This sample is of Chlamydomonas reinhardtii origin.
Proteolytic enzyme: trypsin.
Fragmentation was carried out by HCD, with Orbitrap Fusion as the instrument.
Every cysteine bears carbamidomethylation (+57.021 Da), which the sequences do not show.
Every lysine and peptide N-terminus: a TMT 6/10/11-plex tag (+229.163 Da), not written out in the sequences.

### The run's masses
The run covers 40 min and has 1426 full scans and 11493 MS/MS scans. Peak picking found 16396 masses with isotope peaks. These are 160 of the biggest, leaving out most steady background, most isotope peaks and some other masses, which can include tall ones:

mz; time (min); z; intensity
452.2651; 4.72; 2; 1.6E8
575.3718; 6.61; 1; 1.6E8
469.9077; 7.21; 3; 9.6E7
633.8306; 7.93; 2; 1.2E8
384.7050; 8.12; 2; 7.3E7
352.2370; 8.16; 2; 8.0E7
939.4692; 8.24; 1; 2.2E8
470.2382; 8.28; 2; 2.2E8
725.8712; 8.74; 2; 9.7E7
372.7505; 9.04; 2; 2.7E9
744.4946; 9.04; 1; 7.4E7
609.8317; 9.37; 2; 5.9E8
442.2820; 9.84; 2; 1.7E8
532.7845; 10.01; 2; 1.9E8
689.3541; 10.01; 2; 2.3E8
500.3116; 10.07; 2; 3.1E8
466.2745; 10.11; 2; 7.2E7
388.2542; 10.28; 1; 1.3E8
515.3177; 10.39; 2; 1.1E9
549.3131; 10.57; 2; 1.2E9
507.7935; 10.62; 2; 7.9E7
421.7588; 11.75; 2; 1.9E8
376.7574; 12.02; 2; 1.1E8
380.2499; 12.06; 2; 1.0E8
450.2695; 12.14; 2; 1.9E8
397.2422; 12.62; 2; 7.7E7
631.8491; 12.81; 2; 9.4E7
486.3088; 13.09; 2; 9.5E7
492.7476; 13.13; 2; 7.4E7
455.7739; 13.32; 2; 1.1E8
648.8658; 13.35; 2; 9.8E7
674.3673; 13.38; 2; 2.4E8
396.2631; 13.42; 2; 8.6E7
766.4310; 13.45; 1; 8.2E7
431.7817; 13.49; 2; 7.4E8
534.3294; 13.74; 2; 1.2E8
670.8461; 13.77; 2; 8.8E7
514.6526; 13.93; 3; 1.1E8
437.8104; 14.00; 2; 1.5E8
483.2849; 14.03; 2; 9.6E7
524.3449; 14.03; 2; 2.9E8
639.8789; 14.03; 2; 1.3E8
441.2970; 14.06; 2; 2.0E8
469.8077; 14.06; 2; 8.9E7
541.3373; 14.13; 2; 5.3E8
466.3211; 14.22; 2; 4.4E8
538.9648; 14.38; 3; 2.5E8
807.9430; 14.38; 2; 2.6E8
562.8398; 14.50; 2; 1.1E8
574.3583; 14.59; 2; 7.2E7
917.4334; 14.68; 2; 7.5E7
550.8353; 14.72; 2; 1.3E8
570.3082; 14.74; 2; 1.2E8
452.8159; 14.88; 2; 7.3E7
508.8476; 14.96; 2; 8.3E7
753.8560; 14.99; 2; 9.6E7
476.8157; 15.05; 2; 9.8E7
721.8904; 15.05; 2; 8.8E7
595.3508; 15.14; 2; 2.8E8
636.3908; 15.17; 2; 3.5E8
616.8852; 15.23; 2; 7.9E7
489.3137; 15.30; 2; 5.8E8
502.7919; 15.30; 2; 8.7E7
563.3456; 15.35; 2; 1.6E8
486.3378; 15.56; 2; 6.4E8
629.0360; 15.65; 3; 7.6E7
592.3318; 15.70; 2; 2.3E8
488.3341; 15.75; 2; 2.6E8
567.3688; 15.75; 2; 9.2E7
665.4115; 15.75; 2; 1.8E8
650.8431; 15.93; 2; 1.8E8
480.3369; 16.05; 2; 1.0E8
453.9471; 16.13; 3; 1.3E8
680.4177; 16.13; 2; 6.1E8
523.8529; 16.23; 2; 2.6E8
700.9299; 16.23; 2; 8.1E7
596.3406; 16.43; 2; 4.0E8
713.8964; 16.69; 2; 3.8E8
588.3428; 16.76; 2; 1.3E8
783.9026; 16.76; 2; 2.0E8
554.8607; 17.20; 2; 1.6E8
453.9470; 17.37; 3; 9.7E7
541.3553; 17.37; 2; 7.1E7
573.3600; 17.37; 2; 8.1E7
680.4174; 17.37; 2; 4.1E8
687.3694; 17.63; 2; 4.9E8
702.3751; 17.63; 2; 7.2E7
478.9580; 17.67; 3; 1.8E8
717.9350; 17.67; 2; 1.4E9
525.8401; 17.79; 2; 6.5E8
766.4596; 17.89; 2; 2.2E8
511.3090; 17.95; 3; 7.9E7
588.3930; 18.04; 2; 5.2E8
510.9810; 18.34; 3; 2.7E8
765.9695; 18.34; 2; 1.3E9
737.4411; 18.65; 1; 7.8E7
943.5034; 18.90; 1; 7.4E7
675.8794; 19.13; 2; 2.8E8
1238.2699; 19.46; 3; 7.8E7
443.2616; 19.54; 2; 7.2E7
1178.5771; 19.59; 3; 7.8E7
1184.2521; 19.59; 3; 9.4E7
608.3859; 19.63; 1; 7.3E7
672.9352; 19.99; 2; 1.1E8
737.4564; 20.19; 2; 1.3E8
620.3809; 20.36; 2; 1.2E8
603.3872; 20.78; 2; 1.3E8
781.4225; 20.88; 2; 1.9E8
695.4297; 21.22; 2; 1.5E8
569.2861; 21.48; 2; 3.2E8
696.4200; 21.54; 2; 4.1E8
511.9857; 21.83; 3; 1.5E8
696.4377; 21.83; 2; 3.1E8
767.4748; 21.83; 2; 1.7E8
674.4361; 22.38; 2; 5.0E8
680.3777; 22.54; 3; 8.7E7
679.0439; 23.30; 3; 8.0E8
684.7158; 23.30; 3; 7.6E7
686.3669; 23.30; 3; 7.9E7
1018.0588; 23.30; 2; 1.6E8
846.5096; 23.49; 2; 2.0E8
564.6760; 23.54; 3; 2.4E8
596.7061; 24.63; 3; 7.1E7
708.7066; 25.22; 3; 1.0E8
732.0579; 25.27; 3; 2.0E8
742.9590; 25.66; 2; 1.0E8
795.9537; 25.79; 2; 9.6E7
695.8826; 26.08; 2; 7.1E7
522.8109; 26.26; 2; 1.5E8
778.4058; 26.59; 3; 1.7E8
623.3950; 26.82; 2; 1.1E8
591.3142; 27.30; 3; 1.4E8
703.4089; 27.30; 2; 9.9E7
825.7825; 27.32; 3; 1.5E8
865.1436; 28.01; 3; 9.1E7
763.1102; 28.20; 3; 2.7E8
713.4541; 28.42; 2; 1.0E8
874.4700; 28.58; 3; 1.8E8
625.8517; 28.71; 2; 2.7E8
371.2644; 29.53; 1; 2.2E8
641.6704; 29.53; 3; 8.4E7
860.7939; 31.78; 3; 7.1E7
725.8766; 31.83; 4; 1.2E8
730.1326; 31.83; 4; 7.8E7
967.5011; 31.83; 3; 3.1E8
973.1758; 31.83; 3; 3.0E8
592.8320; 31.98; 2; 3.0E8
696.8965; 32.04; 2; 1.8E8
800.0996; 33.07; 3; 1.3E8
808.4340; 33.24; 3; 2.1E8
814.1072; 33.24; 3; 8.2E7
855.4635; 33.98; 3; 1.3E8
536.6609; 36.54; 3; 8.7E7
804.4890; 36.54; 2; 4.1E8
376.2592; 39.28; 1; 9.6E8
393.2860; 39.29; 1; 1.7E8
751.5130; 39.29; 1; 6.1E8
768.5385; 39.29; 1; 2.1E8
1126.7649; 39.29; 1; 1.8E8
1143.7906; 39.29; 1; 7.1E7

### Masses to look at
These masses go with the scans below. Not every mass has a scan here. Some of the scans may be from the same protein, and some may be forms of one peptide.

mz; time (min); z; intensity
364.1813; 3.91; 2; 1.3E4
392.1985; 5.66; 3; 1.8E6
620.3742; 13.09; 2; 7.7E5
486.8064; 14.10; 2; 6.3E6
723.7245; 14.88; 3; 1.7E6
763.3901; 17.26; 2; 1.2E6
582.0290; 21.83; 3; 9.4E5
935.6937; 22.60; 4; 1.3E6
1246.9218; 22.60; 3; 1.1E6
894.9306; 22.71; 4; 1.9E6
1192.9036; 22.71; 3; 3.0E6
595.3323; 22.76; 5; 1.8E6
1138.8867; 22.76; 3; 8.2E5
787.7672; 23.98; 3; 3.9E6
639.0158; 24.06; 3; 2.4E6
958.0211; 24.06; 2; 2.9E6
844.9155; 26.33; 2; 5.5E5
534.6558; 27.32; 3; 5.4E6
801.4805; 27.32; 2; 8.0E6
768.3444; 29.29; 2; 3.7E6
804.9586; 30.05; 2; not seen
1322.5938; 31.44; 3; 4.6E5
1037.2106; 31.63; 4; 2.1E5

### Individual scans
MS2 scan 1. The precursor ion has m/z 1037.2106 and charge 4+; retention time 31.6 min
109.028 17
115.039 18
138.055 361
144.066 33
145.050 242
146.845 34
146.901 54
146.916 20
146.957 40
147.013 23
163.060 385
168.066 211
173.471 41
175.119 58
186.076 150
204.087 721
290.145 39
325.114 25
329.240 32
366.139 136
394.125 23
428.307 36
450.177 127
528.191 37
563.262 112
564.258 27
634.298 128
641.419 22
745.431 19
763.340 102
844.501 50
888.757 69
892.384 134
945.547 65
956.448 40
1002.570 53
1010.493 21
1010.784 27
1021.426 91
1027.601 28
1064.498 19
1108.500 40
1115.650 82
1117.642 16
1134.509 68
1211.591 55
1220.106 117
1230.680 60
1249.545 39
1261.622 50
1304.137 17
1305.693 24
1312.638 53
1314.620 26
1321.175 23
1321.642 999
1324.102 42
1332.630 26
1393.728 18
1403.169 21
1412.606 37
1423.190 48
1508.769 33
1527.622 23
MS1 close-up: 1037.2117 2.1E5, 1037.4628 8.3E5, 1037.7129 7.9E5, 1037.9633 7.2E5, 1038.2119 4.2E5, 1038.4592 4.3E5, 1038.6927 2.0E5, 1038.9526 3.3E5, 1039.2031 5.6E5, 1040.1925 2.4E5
Assignments: 175.119 [y1 +R], 290.145 [y2 +D], 450.177 [y3 +C], 563.262 [y4 +L], 634.298 [y5 +A], 763.340 [y6 +E], 892.384 [y7 +E], 1021.426 [y8 +E], 1134.509 [y9 +L], 1249.545 [y10 +D], 1412.606 [y11 +Y], 1527.622 [y12 +D], 329.240 [b1 +V], 428.307 [b2 +V], 641.419 [b4 +NV], 1027.601 [b8], 1305.693 [b10 +YD], 138.055 [oxonium HexNAc fragment], 144.066 [oxonium HexNAc fragment], 168.066 [oxonium HexNAc-2H2O], 186.076 [oxonium HexNAc-H2O], 204.087 [oxonium HexNAc], 366.139 [oxonium HexHexNAc], 528.191 [oxonium Hex2HexNAc], 1220.106 [Y0^2], 1321.642 [Y1^2], 1423.190 [Y2^2], 394.125 [int. DYD]
Match: VVN[Glycan:HexNAc6Hex3]VTGIDYDLEEEALCDR picked at isotope +2
Reliability: 90%
Source protein: Pherophorin domain-containing protein (CHLRE_03g155300v5, A0A2K3DW03)

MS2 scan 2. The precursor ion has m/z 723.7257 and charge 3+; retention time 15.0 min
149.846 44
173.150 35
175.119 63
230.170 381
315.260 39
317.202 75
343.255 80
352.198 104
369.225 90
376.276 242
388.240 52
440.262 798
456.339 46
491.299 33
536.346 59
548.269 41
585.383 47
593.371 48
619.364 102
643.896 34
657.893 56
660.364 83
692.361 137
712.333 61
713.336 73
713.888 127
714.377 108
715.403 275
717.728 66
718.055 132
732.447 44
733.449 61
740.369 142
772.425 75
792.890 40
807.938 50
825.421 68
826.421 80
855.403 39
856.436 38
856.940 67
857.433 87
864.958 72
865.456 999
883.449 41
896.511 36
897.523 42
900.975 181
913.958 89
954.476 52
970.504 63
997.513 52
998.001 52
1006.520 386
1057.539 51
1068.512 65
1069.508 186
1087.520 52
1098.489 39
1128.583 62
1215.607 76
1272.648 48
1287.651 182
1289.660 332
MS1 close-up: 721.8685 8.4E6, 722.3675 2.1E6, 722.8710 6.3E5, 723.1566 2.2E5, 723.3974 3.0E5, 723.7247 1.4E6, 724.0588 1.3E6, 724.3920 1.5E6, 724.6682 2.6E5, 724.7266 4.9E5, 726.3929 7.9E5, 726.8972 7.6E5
Assignments: 175.119 [y1 +R], 369.225 [y3 +PP], 440.262 [y4 +A], 740.369 [y7 +NAD], 855.403 [y8 +D], 1098.489 [y10 +NE], 792.890 [y12^2 +KE], 913.958 [y14^2 +IE], 343.255 [b1 +L], 456.339 [b2 +I], 585.383 [b3 +E], 536.346 [b5^2 +KE], 593.371 [b6^2 +N], 657.893 [b7^2 +E], 715.403 [b8^2 +D], 772.425 [b9^2 +N], 807.938 [b10^2 +A], 865.456 [b11^2 +D], 900.975 [b12^2 +A], 352.198 [y3-NH3], 856.940 [b11-NH3^2], 315.260 [a1], 717.728 [parent-H2O^3], 718.055 [parent-NH3^3], 230.170 [tag ion]
Match: LIEKENEDNADAPPR
Reliability: 99%
Source protein: Chromatin-remodelling complex ATPase ISWI2 (CHLRE_12g508150v5, Q4JLR9)

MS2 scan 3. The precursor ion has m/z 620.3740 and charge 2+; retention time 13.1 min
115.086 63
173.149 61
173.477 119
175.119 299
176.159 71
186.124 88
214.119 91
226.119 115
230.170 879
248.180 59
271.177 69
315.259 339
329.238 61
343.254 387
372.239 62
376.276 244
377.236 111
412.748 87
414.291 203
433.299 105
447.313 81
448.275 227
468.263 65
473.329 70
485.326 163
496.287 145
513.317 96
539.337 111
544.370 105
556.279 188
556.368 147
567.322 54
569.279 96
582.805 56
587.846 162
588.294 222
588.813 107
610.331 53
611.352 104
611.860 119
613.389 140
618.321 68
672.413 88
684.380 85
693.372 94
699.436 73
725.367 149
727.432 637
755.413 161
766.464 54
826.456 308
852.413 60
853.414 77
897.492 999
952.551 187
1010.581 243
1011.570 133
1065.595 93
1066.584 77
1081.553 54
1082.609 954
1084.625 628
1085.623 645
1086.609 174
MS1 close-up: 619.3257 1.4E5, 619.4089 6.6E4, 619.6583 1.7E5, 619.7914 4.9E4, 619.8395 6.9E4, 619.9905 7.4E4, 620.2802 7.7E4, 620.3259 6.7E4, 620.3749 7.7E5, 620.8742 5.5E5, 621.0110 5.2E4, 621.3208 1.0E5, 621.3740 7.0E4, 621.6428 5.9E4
Assignments: 175.119 [y1 +R], 513.317 [y4 +PQI], 684.380 [y6 +GN], 755.413 [y7 +A], 826.456 [y8 +A], 897.492 [y9 +A], 343.254 [b1 +I], 414.291 [b2 +A], 485.326 [b3 +A], 556.368 [b4 +A], 613.389 [b5 +G], 727.432 [b6 +N], 952.551 [b8 +PQ], 271.177 [y2-NH3], 496.287 [y4-NH3], 610.331 [y5-NH3], 315.259 [a1], 699.436 [a6], 611.860 [parent-NH3^2], 214.119 [int. AAA], 230.170 [tag ion]
Match: IAAAGNPQIR
Reliability: 99%
Source protein: Target of rapamycin complex subunit LST8 (CHLRE_17g713900v5, A8JDD2)

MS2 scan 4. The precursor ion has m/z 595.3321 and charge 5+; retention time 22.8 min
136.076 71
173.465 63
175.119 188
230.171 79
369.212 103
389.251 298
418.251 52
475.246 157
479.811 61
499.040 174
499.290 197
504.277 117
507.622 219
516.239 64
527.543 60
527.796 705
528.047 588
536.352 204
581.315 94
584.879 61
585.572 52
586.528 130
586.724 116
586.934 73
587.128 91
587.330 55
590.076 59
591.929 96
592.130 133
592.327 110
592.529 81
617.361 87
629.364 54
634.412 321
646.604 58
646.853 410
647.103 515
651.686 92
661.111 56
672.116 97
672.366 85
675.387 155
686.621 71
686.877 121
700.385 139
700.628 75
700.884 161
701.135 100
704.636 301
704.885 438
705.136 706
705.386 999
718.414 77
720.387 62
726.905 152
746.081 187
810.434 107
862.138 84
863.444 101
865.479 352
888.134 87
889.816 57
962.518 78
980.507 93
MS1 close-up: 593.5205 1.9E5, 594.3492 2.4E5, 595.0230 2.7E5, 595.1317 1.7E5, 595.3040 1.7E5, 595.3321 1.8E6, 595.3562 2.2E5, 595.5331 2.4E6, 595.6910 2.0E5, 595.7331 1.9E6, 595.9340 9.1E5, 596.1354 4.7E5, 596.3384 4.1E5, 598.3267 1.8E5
Assignments: 175.119 [y1 +R], 389.251 [y3 +TL], 504.277 [y4 +D], 617.361 [y5 +L], 718.414 [y6 +T], 865.479 [y7 +F], 980.507 [y8 +D], 726.905 [y10^2 +KD], 675.387 [y13^3 +KVD], 746.081 [y15^3 +PD], 418.251 [b2 +ST], 581.315 [b3 +Y], 369.212 [b4^2 +R], 475.246 [b6^2 +PD], 507.622 [b9^3 +KVD], 862.138 [b16^3], 720.387 [b4-NH3], 591.929 [parent-NH3^5], 136.076 [immonium Y], 230.171 [tag ion], 592.130 [parent-NH3^5 iso1], 592.327 [parent-NH3^5 iso2], 592.529 [parent-NH3^5 iso3]
Match: STYRPDKVDKDDFTLDTLR
Reliability: 99%
Source protein: Intraflagellar transport protein component IFT52 (Q944U2)

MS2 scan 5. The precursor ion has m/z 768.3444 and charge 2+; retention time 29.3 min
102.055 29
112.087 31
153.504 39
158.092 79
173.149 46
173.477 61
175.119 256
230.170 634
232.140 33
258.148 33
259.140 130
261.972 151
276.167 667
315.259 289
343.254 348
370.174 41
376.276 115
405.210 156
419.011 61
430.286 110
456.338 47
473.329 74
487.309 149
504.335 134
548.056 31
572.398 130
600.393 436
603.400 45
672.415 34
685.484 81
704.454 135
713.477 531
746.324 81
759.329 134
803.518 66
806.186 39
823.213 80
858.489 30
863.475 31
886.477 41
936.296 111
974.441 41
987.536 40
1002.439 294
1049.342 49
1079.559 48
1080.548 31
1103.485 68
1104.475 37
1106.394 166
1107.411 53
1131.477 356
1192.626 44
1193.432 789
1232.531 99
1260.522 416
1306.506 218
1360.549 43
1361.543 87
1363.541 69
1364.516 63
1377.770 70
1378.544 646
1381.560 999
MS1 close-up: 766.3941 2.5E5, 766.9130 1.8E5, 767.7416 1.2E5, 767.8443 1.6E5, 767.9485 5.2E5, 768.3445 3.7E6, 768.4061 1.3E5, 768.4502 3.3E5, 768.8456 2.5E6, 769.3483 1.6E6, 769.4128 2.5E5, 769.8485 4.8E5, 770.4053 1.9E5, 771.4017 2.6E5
Assignments: -
Match: no confident match

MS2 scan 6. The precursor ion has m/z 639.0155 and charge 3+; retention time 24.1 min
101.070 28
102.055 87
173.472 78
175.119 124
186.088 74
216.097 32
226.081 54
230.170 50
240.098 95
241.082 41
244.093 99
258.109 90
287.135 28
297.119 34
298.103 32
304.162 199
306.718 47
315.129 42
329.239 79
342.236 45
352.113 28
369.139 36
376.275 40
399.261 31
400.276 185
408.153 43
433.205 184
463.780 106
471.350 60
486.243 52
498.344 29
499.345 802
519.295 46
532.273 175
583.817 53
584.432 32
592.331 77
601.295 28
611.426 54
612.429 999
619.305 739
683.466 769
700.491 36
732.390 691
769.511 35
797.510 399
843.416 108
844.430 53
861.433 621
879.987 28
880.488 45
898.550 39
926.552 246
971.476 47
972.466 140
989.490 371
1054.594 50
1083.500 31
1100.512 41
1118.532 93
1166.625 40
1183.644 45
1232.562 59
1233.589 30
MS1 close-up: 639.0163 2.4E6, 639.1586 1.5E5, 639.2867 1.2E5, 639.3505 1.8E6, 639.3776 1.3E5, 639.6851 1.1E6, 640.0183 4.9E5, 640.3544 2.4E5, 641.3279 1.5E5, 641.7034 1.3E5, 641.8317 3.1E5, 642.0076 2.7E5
Assignments: 175.119 [y1 +R], 304.162 [y2 +E], 433.205 [y3 +E], 532.273 [y4 +V], 619.305 [y5 +S], 732.390 [y6 +L], 861.433 [y7 +E], 989.490 [y8 +Q], 1118.532 [y9 +E], 329.239 [b1 +V], 400.276 [b2 +A], 499.345 [b3 +V], 612.429 [b4 +L], 683.466 [b5 +A], 797.510 [b6 +N], 926.552 [b7 +E], 1183.644 [b9 +QE], 287.135 [y2-NH3], 601.295 [y5-H2O], 843.416 [y7-H2O], 971.476 [y8-H2O], 972.466 [y8-NH3], 486.243 [y8-H2O^2], 1166.625 [b9-NH3], 471.350 [a3], 584.432 [a4], 769.511 [a6], 186.088 [int. AN], 216.097 [int. NE-CO], 226.081 [int. NE-H2O], 240.098 [int. EQ-H2O], 244.093 [int. NE], 258.109 [int. EQ], 297.119 [int. ANE-H2O], 315.129 [int. ANE], 101.070 [immonium Q], 102.055 [immonium E], 230.170 [tag ion]
Match: VAVLANEQELSVEER
Reliability: 99%
Source protein: 14-3-3-like protein (erb14, Q7X7A7)

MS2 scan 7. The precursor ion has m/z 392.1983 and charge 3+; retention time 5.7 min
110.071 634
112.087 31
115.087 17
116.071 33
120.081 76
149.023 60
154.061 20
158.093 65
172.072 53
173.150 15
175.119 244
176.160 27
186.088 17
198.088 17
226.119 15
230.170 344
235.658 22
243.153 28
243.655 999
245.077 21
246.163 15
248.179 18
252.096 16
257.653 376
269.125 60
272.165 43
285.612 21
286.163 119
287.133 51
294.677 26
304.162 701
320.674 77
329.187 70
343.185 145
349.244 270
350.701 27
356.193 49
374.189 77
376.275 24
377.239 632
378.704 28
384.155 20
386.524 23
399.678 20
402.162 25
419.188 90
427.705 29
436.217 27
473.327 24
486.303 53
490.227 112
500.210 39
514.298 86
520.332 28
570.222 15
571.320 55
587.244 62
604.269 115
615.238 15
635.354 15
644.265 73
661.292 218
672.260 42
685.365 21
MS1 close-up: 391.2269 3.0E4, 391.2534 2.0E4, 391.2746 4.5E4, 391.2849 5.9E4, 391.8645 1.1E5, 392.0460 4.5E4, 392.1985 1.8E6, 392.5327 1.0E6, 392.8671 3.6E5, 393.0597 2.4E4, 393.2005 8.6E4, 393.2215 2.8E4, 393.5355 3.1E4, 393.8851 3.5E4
Assignments: 175.119 [y1 +R], 304.162 [y2 +E], 419.188 [y3 +D], 490.227 [y4 +A], 604.269 [y5 +N], 661.292 [y6 +G], 399.678 [y7^2 +H], 377.239 [b1 +F], 514.298 [b2 +H], 257.653 [b2^2], 571.320 [b3 +G], 286.163 [b3^2], 685.365 [b4 +N], 343.185 [b4^2], 378.704 [b5^2 +A], 436.217 [b6^2 +D], 158.093 [y1-NH3], 287.133 [y2-NH3], 402.162 [y3-NH3], 587.244 [y5-NH3], 644.265 [y6-NH3], 427.705 [b6-NH3^2], 349.244 [a1], 486.303 [a2], 386.524 [parent-NH3^3], 172.072 [int. GN], 186.088 [int. NA], 245.077 [int. DE], 110.071 [immonium H], 112.087 [immonium R-NH3], 120.081 [immonium F], 230.170 [tag ion]
Match: FHGNADER
Reliability: 99%
Source protein: Chromatin-remodelling complex ATPase ISWI2 (CHLRE_12g508150v5, Q4JLR9)

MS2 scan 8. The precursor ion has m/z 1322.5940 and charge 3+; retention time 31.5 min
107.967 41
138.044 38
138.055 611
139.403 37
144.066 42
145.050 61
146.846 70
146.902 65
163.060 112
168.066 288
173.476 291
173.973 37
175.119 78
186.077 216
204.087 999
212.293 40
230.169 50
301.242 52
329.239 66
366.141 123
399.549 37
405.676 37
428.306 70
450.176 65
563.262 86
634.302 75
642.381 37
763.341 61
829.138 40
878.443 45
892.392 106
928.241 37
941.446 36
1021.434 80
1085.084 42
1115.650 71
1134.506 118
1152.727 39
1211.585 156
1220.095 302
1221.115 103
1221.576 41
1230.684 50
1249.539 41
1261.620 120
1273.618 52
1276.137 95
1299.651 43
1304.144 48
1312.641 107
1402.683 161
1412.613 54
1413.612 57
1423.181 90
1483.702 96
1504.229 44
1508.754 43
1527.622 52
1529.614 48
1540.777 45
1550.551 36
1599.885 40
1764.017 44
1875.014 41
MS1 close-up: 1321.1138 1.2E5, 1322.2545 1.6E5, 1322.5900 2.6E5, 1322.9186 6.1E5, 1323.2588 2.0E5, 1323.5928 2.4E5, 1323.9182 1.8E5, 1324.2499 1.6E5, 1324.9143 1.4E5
Assignments: 175.119 [y1 +R], 450.176 [y3 +CD], 563.262 [y4 +L], 634.302 [y5 +A], 763.341 [y6 +E], 892.392 [y7 +E], 1021.434 [y8 +E], 1134.506 [y9 +L], 1249.539 [y10 +D], 1412.613 [y11 +Y], 1527.622 [y12 +D], 329.239 [b1 +V], 428.306 [b2 +V], 301.242 [a1], 138.055 [oxonium HexNAc fragment], 144.066 [oxonium HexNAc fragment], 168.066 [oxonium HexNAc-2H2O], 186.077 [oxonium HexNAc-H2O], 204.087 [oxonium HexNAc], 366.141 [oxonium HexHexNAc], 1220.095 [Y0^2], 1423.181 [Y2^2], 1504.229 [Y3^2], 230.169 [tag ion], 1413.612 [y11 iso1]
Match: VVNVTGIDYDLEEEALCDR plus an N-glycan near 1525 Da; its composition is open, taking the precursor as the M+2 isotope peak
Reliability: 90%
Source protein: Pherophorin domain-containing protein (CHLRE_03g155300v5, A0A2K3DW03)

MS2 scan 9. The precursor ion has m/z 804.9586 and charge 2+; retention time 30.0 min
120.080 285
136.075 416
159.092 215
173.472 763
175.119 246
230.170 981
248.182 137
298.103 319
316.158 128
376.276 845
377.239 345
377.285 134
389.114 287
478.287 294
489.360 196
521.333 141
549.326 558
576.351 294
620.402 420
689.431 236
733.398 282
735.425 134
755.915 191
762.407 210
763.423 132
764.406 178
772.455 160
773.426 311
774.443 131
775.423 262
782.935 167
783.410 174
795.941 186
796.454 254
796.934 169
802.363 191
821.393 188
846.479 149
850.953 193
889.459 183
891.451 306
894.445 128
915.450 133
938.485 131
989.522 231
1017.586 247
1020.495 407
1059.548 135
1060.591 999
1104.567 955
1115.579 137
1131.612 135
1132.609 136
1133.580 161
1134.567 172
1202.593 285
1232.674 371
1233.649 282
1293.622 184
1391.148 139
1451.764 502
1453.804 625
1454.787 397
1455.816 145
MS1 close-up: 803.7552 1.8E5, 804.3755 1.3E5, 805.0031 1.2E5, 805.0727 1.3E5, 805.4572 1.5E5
Assignments: 376.276 [y1 +K], 489.360 [y2 +L], 620.402 [y3 +M], 735.425 [y4 +D], 1060.591 [y7 +PEV], 1131.612 [y8 +A], 1232.674 [y9 +T], 377.239 [b1 +F], 478.287 [b2 +T], 549.326 [b3 +A], 775.423 [b5 +PE], 989.522 [b7 +VD], 1233.649 [b9 +ML], 521.333 [a3], 795.941 [parent-H2O^2], 796.454 [parent-NH3^2], 120.080 [immonium F], 230.170 [tag ion], 1132.609 [y8 iso1]
Match: FTAPEVDMLK
Reliability: 99%
Source protein: Intraflagellar transport protein component IFT52 (Q944U2)

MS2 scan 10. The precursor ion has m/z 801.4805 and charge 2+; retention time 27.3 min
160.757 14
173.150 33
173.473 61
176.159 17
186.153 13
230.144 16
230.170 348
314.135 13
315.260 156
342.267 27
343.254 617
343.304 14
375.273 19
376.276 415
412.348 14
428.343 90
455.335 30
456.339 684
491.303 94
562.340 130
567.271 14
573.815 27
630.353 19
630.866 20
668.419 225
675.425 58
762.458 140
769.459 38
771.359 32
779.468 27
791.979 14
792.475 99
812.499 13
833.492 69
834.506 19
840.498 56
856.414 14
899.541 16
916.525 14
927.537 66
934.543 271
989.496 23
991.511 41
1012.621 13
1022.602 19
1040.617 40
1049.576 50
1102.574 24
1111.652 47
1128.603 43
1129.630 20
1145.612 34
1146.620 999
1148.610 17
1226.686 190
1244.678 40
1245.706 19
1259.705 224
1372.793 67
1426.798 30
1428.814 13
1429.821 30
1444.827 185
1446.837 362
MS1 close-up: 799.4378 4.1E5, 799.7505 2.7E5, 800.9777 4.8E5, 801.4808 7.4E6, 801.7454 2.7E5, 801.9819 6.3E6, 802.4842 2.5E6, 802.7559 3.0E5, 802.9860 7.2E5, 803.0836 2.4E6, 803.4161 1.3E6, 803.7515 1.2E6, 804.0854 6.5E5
Assignments: 376.276 [y1 +K], 491.303 [y2 +D], 562.340 [y3 +A], 675.425 [y4 +L], 762.458 [y5 +S], 833.492 [y6 +A], 934.543 [y7 +T], 1049.576 [y8 +D], 1146.620 [y9 +P], 573.815 [y9^2], 1259.705 [y10 +L], 630.353 [y10^2], 343.254 [b1 +L], 456.339 [b2 +L], 668.419 [b4 +PD], 769.459 [b5 +T], 840.498 [b6 +A], 927.537 [b7 +S], 1040.617 [b8 +L], 1111.652 [b9 +A], 1226.686 [b10 +D], 916.525 [y7-H2O], 1128.603 [y9-H2O], 1022.602 [b8-H2O], 315.260 [a1], 428.343 [a2], 899.541 [a7], 1012.621 [a8], 792.475 [parent-H2O^2], 314.135 [int. PDT], 230.170 [tag ion]
Match: LLPDTASLADK
Reliability: 99%
Source protein: Intraflagellar transport protein component IFT52 (Q944U2)

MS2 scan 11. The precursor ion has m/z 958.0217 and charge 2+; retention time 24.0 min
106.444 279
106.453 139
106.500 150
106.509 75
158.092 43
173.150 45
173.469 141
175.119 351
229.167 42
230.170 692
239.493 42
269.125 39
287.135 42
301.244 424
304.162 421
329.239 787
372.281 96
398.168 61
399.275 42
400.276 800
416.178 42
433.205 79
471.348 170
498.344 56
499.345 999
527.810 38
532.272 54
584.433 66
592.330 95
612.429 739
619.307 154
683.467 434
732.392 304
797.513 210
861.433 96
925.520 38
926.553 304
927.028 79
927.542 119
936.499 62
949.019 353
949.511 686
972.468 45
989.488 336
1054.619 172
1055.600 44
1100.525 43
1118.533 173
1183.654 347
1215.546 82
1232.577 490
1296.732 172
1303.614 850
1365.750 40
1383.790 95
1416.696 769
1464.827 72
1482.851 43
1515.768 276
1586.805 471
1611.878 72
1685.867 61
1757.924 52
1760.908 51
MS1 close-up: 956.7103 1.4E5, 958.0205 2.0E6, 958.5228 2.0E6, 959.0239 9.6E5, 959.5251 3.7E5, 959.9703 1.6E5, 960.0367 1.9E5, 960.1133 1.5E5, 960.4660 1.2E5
The same neutral mass as scan 6, in a different charge state and at about the same time. The peaks in common include that scan's y2, y3, y4, y5, y6, y7, y8 and y9.
Assignments: 175.119 [y1 +R], 304.162 [y2 +E], 433.205 [y3 +E], 532.272 [y4 +V], 619.307 [y5 +S], 732.392 [y6 +L], 861.433 [y7 +E], 989.488 [y8 +Q], 1118.533 [y9 +E], 1232.577 [y10 +N], 1303.614 [y11 +A], 1416.696 [y12 +L], 1515.768 [y13 +V], 1586.805 [y14 +A], 329.239 [b1 +V], 400.276 [b2 +A], 499.345 [b3 +V], 612.429 [b4 +L], 683.467 [b5 +A], 797.513 [b6 +N], 926.553 [b7 +E], 1054.619 [b8 +Q], 1183.654 [b9 +E], 1296.732 [b10 +L], 1482.851 [b12 +SV], 1611.878 [b13 +E], 158.092 [y1-NH3], 287.135 [y2-NH3], 416.178 [y3-NH3], 972.468 [y8-NH3], 1100.525 [y9-H2O], 1215.546 [y10-NH3], 1365.750 [b11-H2O], 1464.827 [b12-H2O], 301.244 [a1], 372.281 [a2], 471.348 [a3], 584.433 [a4], 949.019 [parent-H2O^2], 949.511 [parent-NH3^2], 230.170 [tag ion]
Match: VAVLANEQELSVEER
Reliability: 99%
Source protein: 14-3-3-like protein (erb14, Q7X7A7)

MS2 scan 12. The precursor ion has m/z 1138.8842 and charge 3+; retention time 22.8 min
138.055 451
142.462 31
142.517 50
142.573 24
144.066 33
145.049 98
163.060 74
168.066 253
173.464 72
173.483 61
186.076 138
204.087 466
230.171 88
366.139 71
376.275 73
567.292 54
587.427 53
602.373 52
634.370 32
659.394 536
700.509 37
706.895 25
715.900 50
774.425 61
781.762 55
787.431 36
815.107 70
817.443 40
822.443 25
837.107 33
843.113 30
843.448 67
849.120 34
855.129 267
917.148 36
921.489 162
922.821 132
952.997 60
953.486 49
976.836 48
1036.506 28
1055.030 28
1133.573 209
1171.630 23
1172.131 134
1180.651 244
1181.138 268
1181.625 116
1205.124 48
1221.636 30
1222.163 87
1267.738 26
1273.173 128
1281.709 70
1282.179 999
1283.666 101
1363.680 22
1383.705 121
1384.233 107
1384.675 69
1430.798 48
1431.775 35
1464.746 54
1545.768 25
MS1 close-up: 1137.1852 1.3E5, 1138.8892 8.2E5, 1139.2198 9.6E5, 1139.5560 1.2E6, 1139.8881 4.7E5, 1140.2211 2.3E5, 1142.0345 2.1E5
Assignments: 376.275 [y1 +K], 602.373 [y3 +PE], 659.394 [y4 +G], 774.425 [y5 +D], 921.489 [y6 +F], 1036.506 [y7 +D], 1133.573 [y8 +P], 567.292 [y8^2], 587.427 [b1 +K], 700.509 [b2 +L], 138.055 [oxonium HexNAc fragment], 144.066 [oxonium HexNAc fragment], 168.066 [oxonium HexNAc-2H2O], 186.076 [oxonium HexNAc-H2O], 204.087 [oxonium HexNAc], 366.139 [oxonium HexHexNAc], 787.431 [Y0^3], 855.129 [Y1^3], 922.821 [Y2^3], 976.836 [Y3^3], 1180.651 [Y0^2], 1282.179 [Y1^2], 1383.705 [Y2^2], 1464.746 [Y3^2], 1545.768 [Y4^2], 230.171 [tag ion]
Match: KLN[Glycan:HexNAc2Hex4]YSYPDFDGPEK
Reliability: 90%
Source protein: Pherophorin domain-containing protein (CHLRE_03g155300v5, A0A2K3DW03)

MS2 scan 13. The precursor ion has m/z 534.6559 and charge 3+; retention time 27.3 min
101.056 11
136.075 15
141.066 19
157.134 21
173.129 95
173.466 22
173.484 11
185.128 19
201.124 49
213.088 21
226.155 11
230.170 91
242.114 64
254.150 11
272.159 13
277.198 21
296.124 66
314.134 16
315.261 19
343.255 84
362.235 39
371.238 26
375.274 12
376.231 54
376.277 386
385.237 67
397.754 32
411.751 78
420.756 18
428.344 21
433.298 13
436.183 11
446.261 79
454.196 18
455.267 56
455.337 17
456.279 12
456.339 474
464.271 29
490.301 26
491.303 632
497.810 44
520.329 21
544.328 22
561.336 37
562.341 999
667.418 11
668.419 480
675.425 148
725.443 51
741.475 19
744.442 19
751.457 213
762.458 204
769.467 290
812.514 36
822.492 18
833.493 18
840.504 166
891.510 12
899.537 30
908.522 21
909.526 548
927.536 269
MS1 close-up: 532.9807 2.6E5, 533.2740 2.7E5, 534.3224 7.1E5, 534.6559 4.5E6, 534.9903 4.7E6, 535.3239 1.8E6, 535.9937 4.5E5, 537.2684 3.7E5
Same neutral mass as scan 10, at another charge and at about the same time. Recurring here: scan 10's b6, b7, y1, y2, y3, y4, y5 and y6.
Assignments: 376.277 [y1 +K], 491.303 [y2 +D], 562.341 [y3 +A], 675.425 [y4 +L], 762.458 [y5 +S], 833.493 [y6 +A], 343.255 [b1 +L], 456.339 [b2 +L], 668.419 [b4 +PD], 769.467 [b5 +T], 840.504 [b6 +A], 927.536 [b7 +S], 544.328 [y3-H2O], 744.442 [y5-H2O], 751.457 [b5-H2O], 822.492 [b6-H2O], 909.526 [b7-H2O], 315.261 [a1], 428.344 [a2], 741.475 [a5], 812.514 [a6], 899.537 [a7], 157.134 [int. LA-CO], 173.129 [int. SL-CO], 185.128 [int. LA], 201.124 [int. SL], 213.088 [int. PD], 254.150 [int. ASL-H2O], 272.159 [int. ASL], 296.124 [int. PDT-H2O], 314.134 [int. PDT], 230.170 [tag ion]
Match: LLPDTASLADK
Reliability: 99%
Source protein: Intraflagellar transport protein component IFT52 (Q944U2)

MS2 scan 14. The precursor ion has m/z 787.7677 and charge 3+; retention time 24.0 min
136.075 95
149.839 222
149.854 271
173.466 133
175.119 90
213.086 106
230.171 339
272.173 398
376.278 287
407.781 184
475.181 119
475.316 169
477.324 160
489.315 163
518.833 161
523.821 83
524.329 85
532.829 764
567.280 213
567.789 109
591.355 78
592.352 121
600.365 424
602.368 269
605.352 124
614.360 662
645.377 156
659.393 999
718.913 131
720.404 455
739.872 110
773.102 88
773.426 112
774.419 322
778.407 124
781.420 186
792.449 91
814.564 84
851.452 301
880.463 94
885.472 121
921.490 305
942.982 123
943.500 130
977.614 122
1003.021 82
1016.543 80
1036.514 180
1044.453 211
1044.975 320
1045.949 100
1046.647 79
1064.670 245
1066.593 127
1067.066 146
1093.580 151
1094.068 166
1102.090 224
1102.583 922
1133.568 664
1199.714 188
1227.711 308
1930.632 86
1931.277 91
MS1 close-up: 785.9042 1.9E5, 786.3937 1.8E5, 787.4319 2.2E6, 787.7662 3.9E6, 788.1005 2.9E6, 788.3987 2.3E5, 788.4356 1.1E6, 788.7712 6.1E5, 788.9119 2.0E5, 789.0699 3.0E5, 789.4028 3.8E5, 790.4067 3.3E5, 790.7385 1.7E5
Assignments: 376.278 [y1 +K], 602.368 [y3 +PE], 659.393 [y4 +G], 774.419 [y5 +D], 921.490 [y6 +F], 1036.514 [y7 +D], 1133.568 [y8 +P], 567.280 [y8^2], 814.564 [b3 +KLN], 407.781 [b3^2], 977.614 [b4 +Y], 489.315 [b4^2], 1064.670 [b5 +S], 532.829 [b5^2], 1227.711 [b6 +Y], 614.360 [b6^2], 720.404 [b8^2 +PD], 851.452 [b10^2 +FD], 1046.647 [b5-H2O], 523.821 [b5-H2O^2], 605.352 [b6-H2O^2], 1199.714 [a6], 781.420 [parent-H2O^3], 213.086 [int. PD], 475.181 [int. PDFD], 136.075 [immonium Y], 230.171 [tag ion]
Match: KLNYSYPDFDGPEK picked at isotope +1
Reliability: 99%
Source protein: Pherophorin domain-containing protein (CHLRE_03g155300v5, A0A2K3DW03)

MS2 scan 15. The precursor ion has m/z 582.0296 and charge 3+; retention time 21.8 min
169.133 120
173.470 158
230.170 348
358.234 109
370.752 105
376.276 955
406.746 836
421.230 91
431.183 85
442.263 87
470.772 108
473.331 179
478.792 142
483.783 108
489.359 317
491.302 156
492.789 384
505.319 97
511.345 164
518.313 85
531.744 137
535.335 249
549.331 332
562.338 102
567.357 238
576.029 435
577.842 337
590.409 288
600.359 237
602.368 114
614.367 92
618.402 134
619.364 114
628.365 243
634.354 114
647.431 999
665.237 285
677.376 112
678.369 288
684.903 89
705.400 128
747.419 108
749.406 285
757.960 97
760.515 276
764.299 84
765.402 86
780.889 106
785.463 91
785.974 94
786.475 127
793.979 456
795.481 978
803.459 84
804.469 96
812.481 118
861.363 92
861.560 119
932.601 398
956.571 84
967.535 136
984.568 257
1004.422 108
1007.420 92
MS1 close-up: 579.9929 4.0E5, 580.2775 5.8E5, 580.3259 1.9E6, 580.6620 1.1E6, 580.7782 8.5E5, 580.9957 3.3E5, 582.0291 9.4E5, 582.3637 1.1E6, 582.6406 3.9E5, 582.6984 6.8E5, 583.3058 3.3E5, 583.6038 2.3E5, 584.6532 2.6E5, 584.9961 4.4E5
Assignments: 376.276 [y1 +K], 489.359 [y2 +L], 590.409 [y3 +T], 647.431 [y4 +G], 760.515 [y5 +L], 861.560 [y6 +T], 932.601 [y7 +A], 812.481 [b5], 406.746 [b5^2], 442.263 [b6^2 +A], 984.568 [b7 +T], 492.789 [b7^2], 549.331 [b8^2 +L], 577.842 [b9^2 +G], 628.365 [b10^2 +T], 684.903 [b11^2 +L], 614.367 [y10-H2O^2], 967.535 [b7-NH3], 483.783 [b7-H2O^2], 619.364 [b10-H2O^2], 956.571 [a7], 576.029 [parent-H2O^3], 230.170 [tag ion]
Match: LRPTDATLGTLK
Reliability: 99%
Source protein: Cilia- and flagella-associated protein 52 (CFAP52, A8ILK1)

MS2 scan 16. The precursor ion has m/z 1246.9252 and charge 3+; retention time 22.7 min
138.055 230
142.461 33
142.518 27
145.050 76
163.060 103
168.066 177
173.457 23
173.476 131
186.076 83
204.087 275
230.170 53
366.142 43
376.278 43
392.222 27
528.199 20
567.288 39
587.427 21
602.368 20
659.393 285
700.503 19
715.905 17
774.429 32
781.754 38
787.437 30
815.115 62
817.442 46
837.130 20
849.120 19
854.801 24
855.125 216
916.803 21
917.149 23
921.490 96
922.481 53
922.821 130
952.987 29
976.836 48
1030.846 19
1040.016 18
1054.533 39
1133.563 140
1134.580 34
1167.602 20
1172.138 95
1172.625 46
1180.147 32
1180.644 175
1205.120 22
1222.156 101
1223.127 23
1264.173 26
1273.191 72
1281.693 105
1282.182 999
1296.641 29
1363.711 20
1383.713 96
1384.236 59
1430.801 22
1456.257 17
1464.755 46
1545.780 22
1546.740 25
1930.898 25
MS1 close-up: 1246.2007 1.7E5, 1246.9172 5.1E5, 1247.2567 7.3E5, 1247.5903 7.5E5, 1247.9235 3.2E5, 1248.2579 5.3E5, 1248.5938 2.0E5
Assignments: 376.278 [y1 +K], 602.368 [y3 +PE], 659.393 [y4 +G], 774.429 [y5 +D], 921.490 [y6 +F], 1133.563 [y8 +PD], 567.288 [y8^2], 1296.641 [y9 +Y], 1546.740 [y11 +YS], 587.427 [b1 +K], 700.503 [b2 +L], 138.055 [oxonium HexNAc fragment], 168.066 [oxonium HexNAc-2H2O], 186.076 [oxonium HexNAc-H2O], 204.087 [oxonium HexNAc], 366.142 [oxonium HexHexNAc], 528.199 [oxonium Hex2HexNAc], 787.437 [Y0^3], 855.125 [Y1^3], 922.821 [Y2^3], 976.836 [Y3^3], 1030.846 [Y4^3], 1180.644 [Y0^2], 1282.182 [Y1^2], 1383.713 [Y2^2], 1464.755 [Y3^2], 1545.780 [Y4^2], 230.170 [tag ion]
Match: KLN[Glycan:HexNAc2Hex6]YSYPDFDGPEK
Reliability: 90%
Source protein: Pherophorin domain-containing protein (CHLRE_03g155300v5, A0A2K3DW03)

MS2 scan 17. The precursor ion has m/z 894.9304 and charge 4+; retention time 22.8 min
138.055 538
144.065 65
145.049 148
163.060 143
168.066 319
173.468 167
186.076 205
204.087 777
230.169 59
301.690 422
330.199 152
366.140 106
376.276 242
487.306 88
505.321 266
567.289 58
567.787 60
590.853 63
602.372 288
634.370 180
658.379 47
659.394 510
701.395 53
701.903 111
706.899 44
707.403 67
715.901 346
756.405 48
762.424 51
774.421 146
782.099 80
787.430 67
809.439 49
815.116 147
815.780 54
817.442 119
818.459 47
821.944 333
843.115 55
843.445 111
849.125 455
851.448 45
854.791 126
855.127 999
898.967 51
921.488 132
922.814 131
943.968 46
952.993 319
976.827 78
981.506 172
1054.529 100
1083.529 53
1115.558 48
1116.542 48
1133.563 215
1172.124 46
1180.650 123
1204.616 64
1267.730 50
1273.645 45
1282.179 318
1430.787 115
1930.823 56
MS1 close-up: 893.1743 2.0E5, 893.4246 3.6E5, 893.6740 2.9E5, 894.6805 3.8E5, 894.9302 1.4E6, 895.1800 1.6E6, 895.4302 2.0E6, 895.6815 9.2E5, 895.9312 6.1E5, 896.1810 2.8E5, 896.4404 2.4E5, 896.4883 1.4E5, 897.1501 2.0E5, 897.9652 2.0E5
Assignments: 376.276 [y1 +K], 505.321 [y2 +E], 602.372 [y3 +P], 301.690 [y3^2], 659.394 [y4 +G], 330.199 [y4^2], 774.421 [y5 +D], 921.488 [y6 +F], 1133.563 [y8 +PD], 567.289 [y8^2], 851.448 [b10^2], 487.306 [y2-H2O], 756.405 [y5-H2O], 1115.558 [y8-H2O], 1116.542 [y8-NH3], 138.055 [oxonium HexNAc fragment], 144.065 [oxonium HexNAc fragment], 168.066 [oxonium HexNAc-2H2O], 186.076 [oxonium HexNAc-H2O], 204.087 [oxonium HexNAc], 366.140 [oxonium HexHexNAc], 787.430 [Y0^3], 855.127 [Y1^3], 922.814 [Y2^3], 976.827 [Y3^3], 1180.650 [Y0^2], 1282.179 [Y1^2], 230.169 [tag ion], 567.787 [y8^2 iso1]
Match: KLN[Glycan:HexNAc2Hex5]YSYPDFDGPEK
Reliability: 90%
Source protein: Pherophorin domain-containing protein (CHLRE_03g155300v5, A0A2K3DW03)

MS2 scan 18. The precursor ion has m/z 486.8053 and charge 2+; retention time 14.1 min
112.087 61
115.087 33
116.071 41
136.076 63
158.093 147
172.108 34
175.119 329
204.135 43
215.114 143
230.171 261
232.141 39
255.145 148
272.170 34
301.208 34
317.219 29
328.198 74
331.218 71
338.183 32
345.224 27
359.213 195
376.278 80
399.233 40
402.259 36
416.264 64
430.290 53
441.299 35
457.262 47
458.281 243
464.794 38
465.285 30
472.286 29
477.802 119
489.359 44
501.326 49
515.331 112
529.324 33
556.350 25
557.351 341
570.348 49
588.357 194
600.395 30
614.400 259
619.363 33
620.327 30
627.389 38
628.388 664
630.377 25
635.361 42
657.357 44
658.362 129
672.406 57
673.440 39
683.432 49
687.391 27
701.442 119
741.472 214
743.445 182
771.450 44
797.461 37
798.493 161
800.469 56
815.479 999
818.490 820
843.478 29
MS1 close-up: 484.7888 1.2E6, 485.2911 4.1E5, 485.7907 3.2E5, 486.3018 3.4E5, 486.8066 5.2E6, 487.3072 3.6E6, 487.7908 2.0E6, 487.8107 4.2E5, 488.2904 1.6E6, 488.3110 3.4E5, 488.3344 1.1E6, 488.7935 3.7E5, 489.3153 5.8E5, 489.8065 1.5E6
Assignments: 175.119 [y1 +R], 232.141 [y2 +G], 345.224 [y3 +L], 416.264 [y4 +A], 515.331 [y5 +V], 614.400 [y6 +V], 359.213 [b1 +E], 458.281 [b2 +V], 557.351 [b3 +V], 628.388 [b4 +A], 741.472 [b5 +L], 798.493 [b6 +G], 158.093 [y1-NH3], 215.114 [y2-NH3], 328.198 [y3-NH3], 399.233 [y4-NH3], 331.218 [a1], 430.290 [a2], 600.395 [a4], 477.802 [parent-H2O^2], 112.087 [immonium R-NH3], 230.171 [tag ion]
Match: EVVALGR
Reliability: 90%
Source protein: Acyl-CoA oxidase (CHLRE_16g695100v5, A0A2K3CS90)

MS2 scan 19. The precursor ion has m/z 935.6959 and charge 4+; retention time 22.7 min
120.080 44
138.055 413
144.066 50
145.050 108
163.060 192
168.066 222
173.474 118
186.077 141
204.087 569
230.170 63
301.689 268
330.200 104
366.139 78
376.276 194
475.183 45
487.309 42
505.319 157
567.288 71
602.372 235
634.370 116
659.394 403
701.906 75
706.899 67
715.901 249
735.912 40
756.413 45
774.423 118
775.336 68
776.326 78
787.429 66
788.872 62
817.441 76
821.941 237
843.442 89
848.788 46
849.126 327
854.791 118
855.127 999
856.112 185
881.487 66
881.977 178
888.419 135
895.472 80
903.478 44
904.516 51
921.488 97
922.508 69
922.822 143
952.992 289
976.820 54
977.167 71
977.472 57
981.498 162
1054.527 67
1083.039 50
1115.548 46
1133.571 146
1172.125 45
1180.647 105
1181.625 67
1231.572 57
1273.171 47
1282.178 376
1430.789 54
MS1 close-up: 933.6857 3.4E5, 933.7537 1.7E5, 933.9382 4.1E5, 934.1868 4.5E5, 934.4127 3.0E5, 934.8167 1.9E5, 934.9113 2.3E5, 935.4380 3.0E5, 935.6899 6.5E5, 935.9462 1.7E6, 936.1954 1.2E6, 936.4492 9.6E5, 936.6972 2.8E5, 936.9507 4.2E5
Assignments: 376.276 [y1 +K], 505.319 [y2 +E], 602.372 [y3 +P], 301.689 [y3^2], 659.394 [y4 +G], 330.200 [y4^2], 774.423 [y5 +D], 921.488 [y6 +F], 1133.571 [y8 +PD], 567.288 [y8^2], 487.309 [y2-H2O], 756.413 [y5-H2O], 903.478 [y6-H2O], 1115.548 [y8-H2O], 138.055 [oxonium HexNAc fragment], 144.066 [oxonium HexNAc fragment], 168.066 [oxonium HexNAc-2H2O], 186.077 [oxonium HexNAc-H2O], 204.087 [oxonium HexNAc], 366.139 [oxonium HexHexNAc], 787.429 [Y0^3], 855.127 [Y1^3], 922.822 [Y2^3], 1180.647 [Y0^2], 1282.178 [Y1^2], 475.183 [int. PDFD], 120.080 [immonium F], 230.170 [tag ion]
Match: KLN[Glycan:HexNAc2Hex6]YSYPDFDGPEK picked at isotope +1
Reliability: 90%
Source protein: Pherophorin domain-containing protein (CHLRE_03g155300v5, A0A2K3DW03)

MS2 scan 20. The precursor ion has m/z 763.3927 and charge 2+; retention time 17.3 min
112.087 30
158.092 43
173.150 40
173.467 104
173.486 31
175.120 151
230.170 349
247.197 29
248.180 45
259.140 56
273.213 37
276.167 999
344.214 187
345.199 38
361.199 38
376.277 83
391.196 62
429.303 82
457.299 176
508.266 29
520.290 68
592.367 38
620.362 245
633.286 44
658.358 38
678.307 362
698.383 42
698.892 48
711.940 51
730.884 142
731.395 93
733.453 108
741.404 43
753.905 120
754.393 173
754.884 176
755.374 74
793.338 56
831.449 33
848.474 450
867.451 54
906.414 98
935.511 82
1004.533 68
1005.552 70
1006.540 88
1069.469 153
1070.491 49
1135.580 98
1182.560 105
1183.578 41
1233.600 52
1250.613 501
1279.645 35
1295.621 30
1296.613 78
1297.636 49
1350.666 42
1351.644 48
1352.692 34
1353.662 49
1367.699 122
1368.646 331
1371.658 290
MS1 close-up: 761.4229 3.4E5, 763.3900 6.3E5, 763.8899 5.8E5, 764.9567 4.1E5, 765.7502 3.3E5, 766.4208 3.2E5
Assignments: 175.120 [y1 +R], 276.167 [y2 +T], 391.196 [y3 +D], 678.307 [y6 +SAE], 793.338 [y7 +D], 906.414 [y8 +L], 1069.469 [y9 +Y], 1182.560 [y10 +L], 344.214 [b1 +N], 457.299 [b2 +L], 620.362 [b3 +Y], 733.453 [b4 +L], 848.474 [b5 +D], 935.511 [b6 +S], 1006.540 [b7 +A], 1135.580 [b8 +E], 1250.613 [b9 +D], 1351.644 [b10 +T], 158.092 [y1-NH3], 259.140 [y2-NH3], 831.449 [b5-NH3], 1233.600 [b9-NH3], 429.303 [a2], 592.367 [a3], 754.393 [parent-H2O^2], 754.884 [parent-NH3^2], 112.087 [immonium R-NH3], 230.170 [tag ion]
Match: NLYLDSAEDTR
Reliability: 99%
Source protein: Aldehyde dehydrogenase domain-containing protein (CHLRE_12g501050v5, A0A2K3D385)

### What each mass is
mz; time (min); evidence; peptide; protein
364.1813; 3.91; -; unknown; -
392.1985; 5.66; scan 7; FHGNADER; Chromatin-remodelling complex ATPase ISWI2 (Q4JLR9)
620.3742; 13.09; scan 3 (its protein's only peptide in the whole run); IAAAGNPQIR; Target of rapamycin complex subunit LST8 (A8JDD2) (rests on one peptide)
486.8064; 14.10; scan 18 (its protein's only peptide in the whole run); EVVALGR; Acyl-CoA oxidase (A0A2K3CS90) (rests on one peptide)
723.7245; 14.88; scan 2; LIEKENEDNADAPPR; Chromatin-remodelling complex ATPase ISWI2 (Q4JLR9)
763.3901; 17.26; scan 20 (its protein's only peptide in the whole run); NLYLDSAEDTR; Aldehyde dehydrogenase domain-containing protein (A0A2K3D385) (rests on one peptide)
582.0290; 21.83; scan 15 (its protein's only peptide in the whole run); LRPTDATLGTLK; CFAP52 (rests on one peptide)
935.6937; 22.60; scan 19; KLN[Glycan:HexNAc2Hex6]YSYPDFDGPEK picked at isotope +1; Pherophorin domain-containing protein (A0A2K3DW03)
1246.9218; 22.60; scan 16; KLN[Glycan:HexNAc2Hex6]YSYPDFDGPEK; Pherophorin domain-containing protein (A0A2K3DW03)
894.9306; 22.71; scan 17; KLN[Glycan:HexNAc2Hex5]YSYPDFDGPEK; Pherophorin domain-containing protein (A0A2K3DW03)
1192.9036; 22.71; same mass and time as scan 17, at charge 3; KLN[Glycan:HexNAc2Hex5]YSYPDFDGPEK; Pherophorin domain-containing protein (A0A2K3DW03)
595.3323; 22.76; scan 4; STYRPDKVDKDDFTLDTLR; Intraflagellar transport protein component IFT52 (Q944U2)
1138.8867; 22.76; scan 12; KLN[Glycan:HexNAc2Hex4]YSYPDFDGPEK; Pherophorin domain-containing protein (A0A2K3DW03)
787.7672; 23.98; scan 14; KLNYSYPDFDGPEK picked at isotope +1; Pherophorin domain-containing protein (A0A2K3DW03)
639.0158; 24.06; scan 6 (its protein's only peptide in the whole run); VAVLANEQELSVEER; erb14 (rests on one peptide)
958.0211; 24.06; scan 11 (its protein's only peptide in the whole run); VAVLANEQELSVEER; erb14 (rests on one peptide)
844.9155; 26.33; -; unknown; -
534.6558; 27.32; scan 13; LLPDTASLADK; Intraflagellar transport protein component IFT52 (Q944U2)
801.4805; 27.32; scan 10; LLPDTASLADK; Intraflagellar transport protein component IFT52 (Q944U2)
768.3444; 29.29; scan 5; unknown; -
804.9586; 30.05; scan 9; FTAPEVDMLK; Intraflagellar transport protein component IFT52 (Q944U2)
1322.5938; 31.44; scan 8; VVNVTGIDYDLEEEALCDR plus an N-glycan near 1525 Da; its composition is open, taking the precursor as the M+2 isotope peak; Pherophorin domain-containing protein (A0A2K3DW03)
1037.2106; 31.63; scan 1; VVN[Glycan:HexNAc6Hex3]VTGIDYDLEEEALCDR picked at isotope +2; Pherophorin domain-containing protein (A0A2K3DW03)

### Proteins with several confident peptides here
- Scans 1, 8, 12, 14, 16, 17 and 19: 2 peptides of Pherophorin domain-containing protein (CHLRE_03g155300v5, A0A2K3DW03). These scans cover residues 286-299 and 450-468 of its 756 residues.
- Scans 2 and 7: 2 peptides of Chromatin-remodelling complex ATPase ISWI2 (CHLRE_12g508150v5, Q4JLR9). These scans cover residues 255-262 and 1008-1022 of its 1086 residues.
- Scans 4, 9, 10 and 13: 3 peptides of Intraflagellar transport protein component IFT52 (Q944U2). These scans cover residues 36-54, 68-77 and 271-281 of its 454 residues.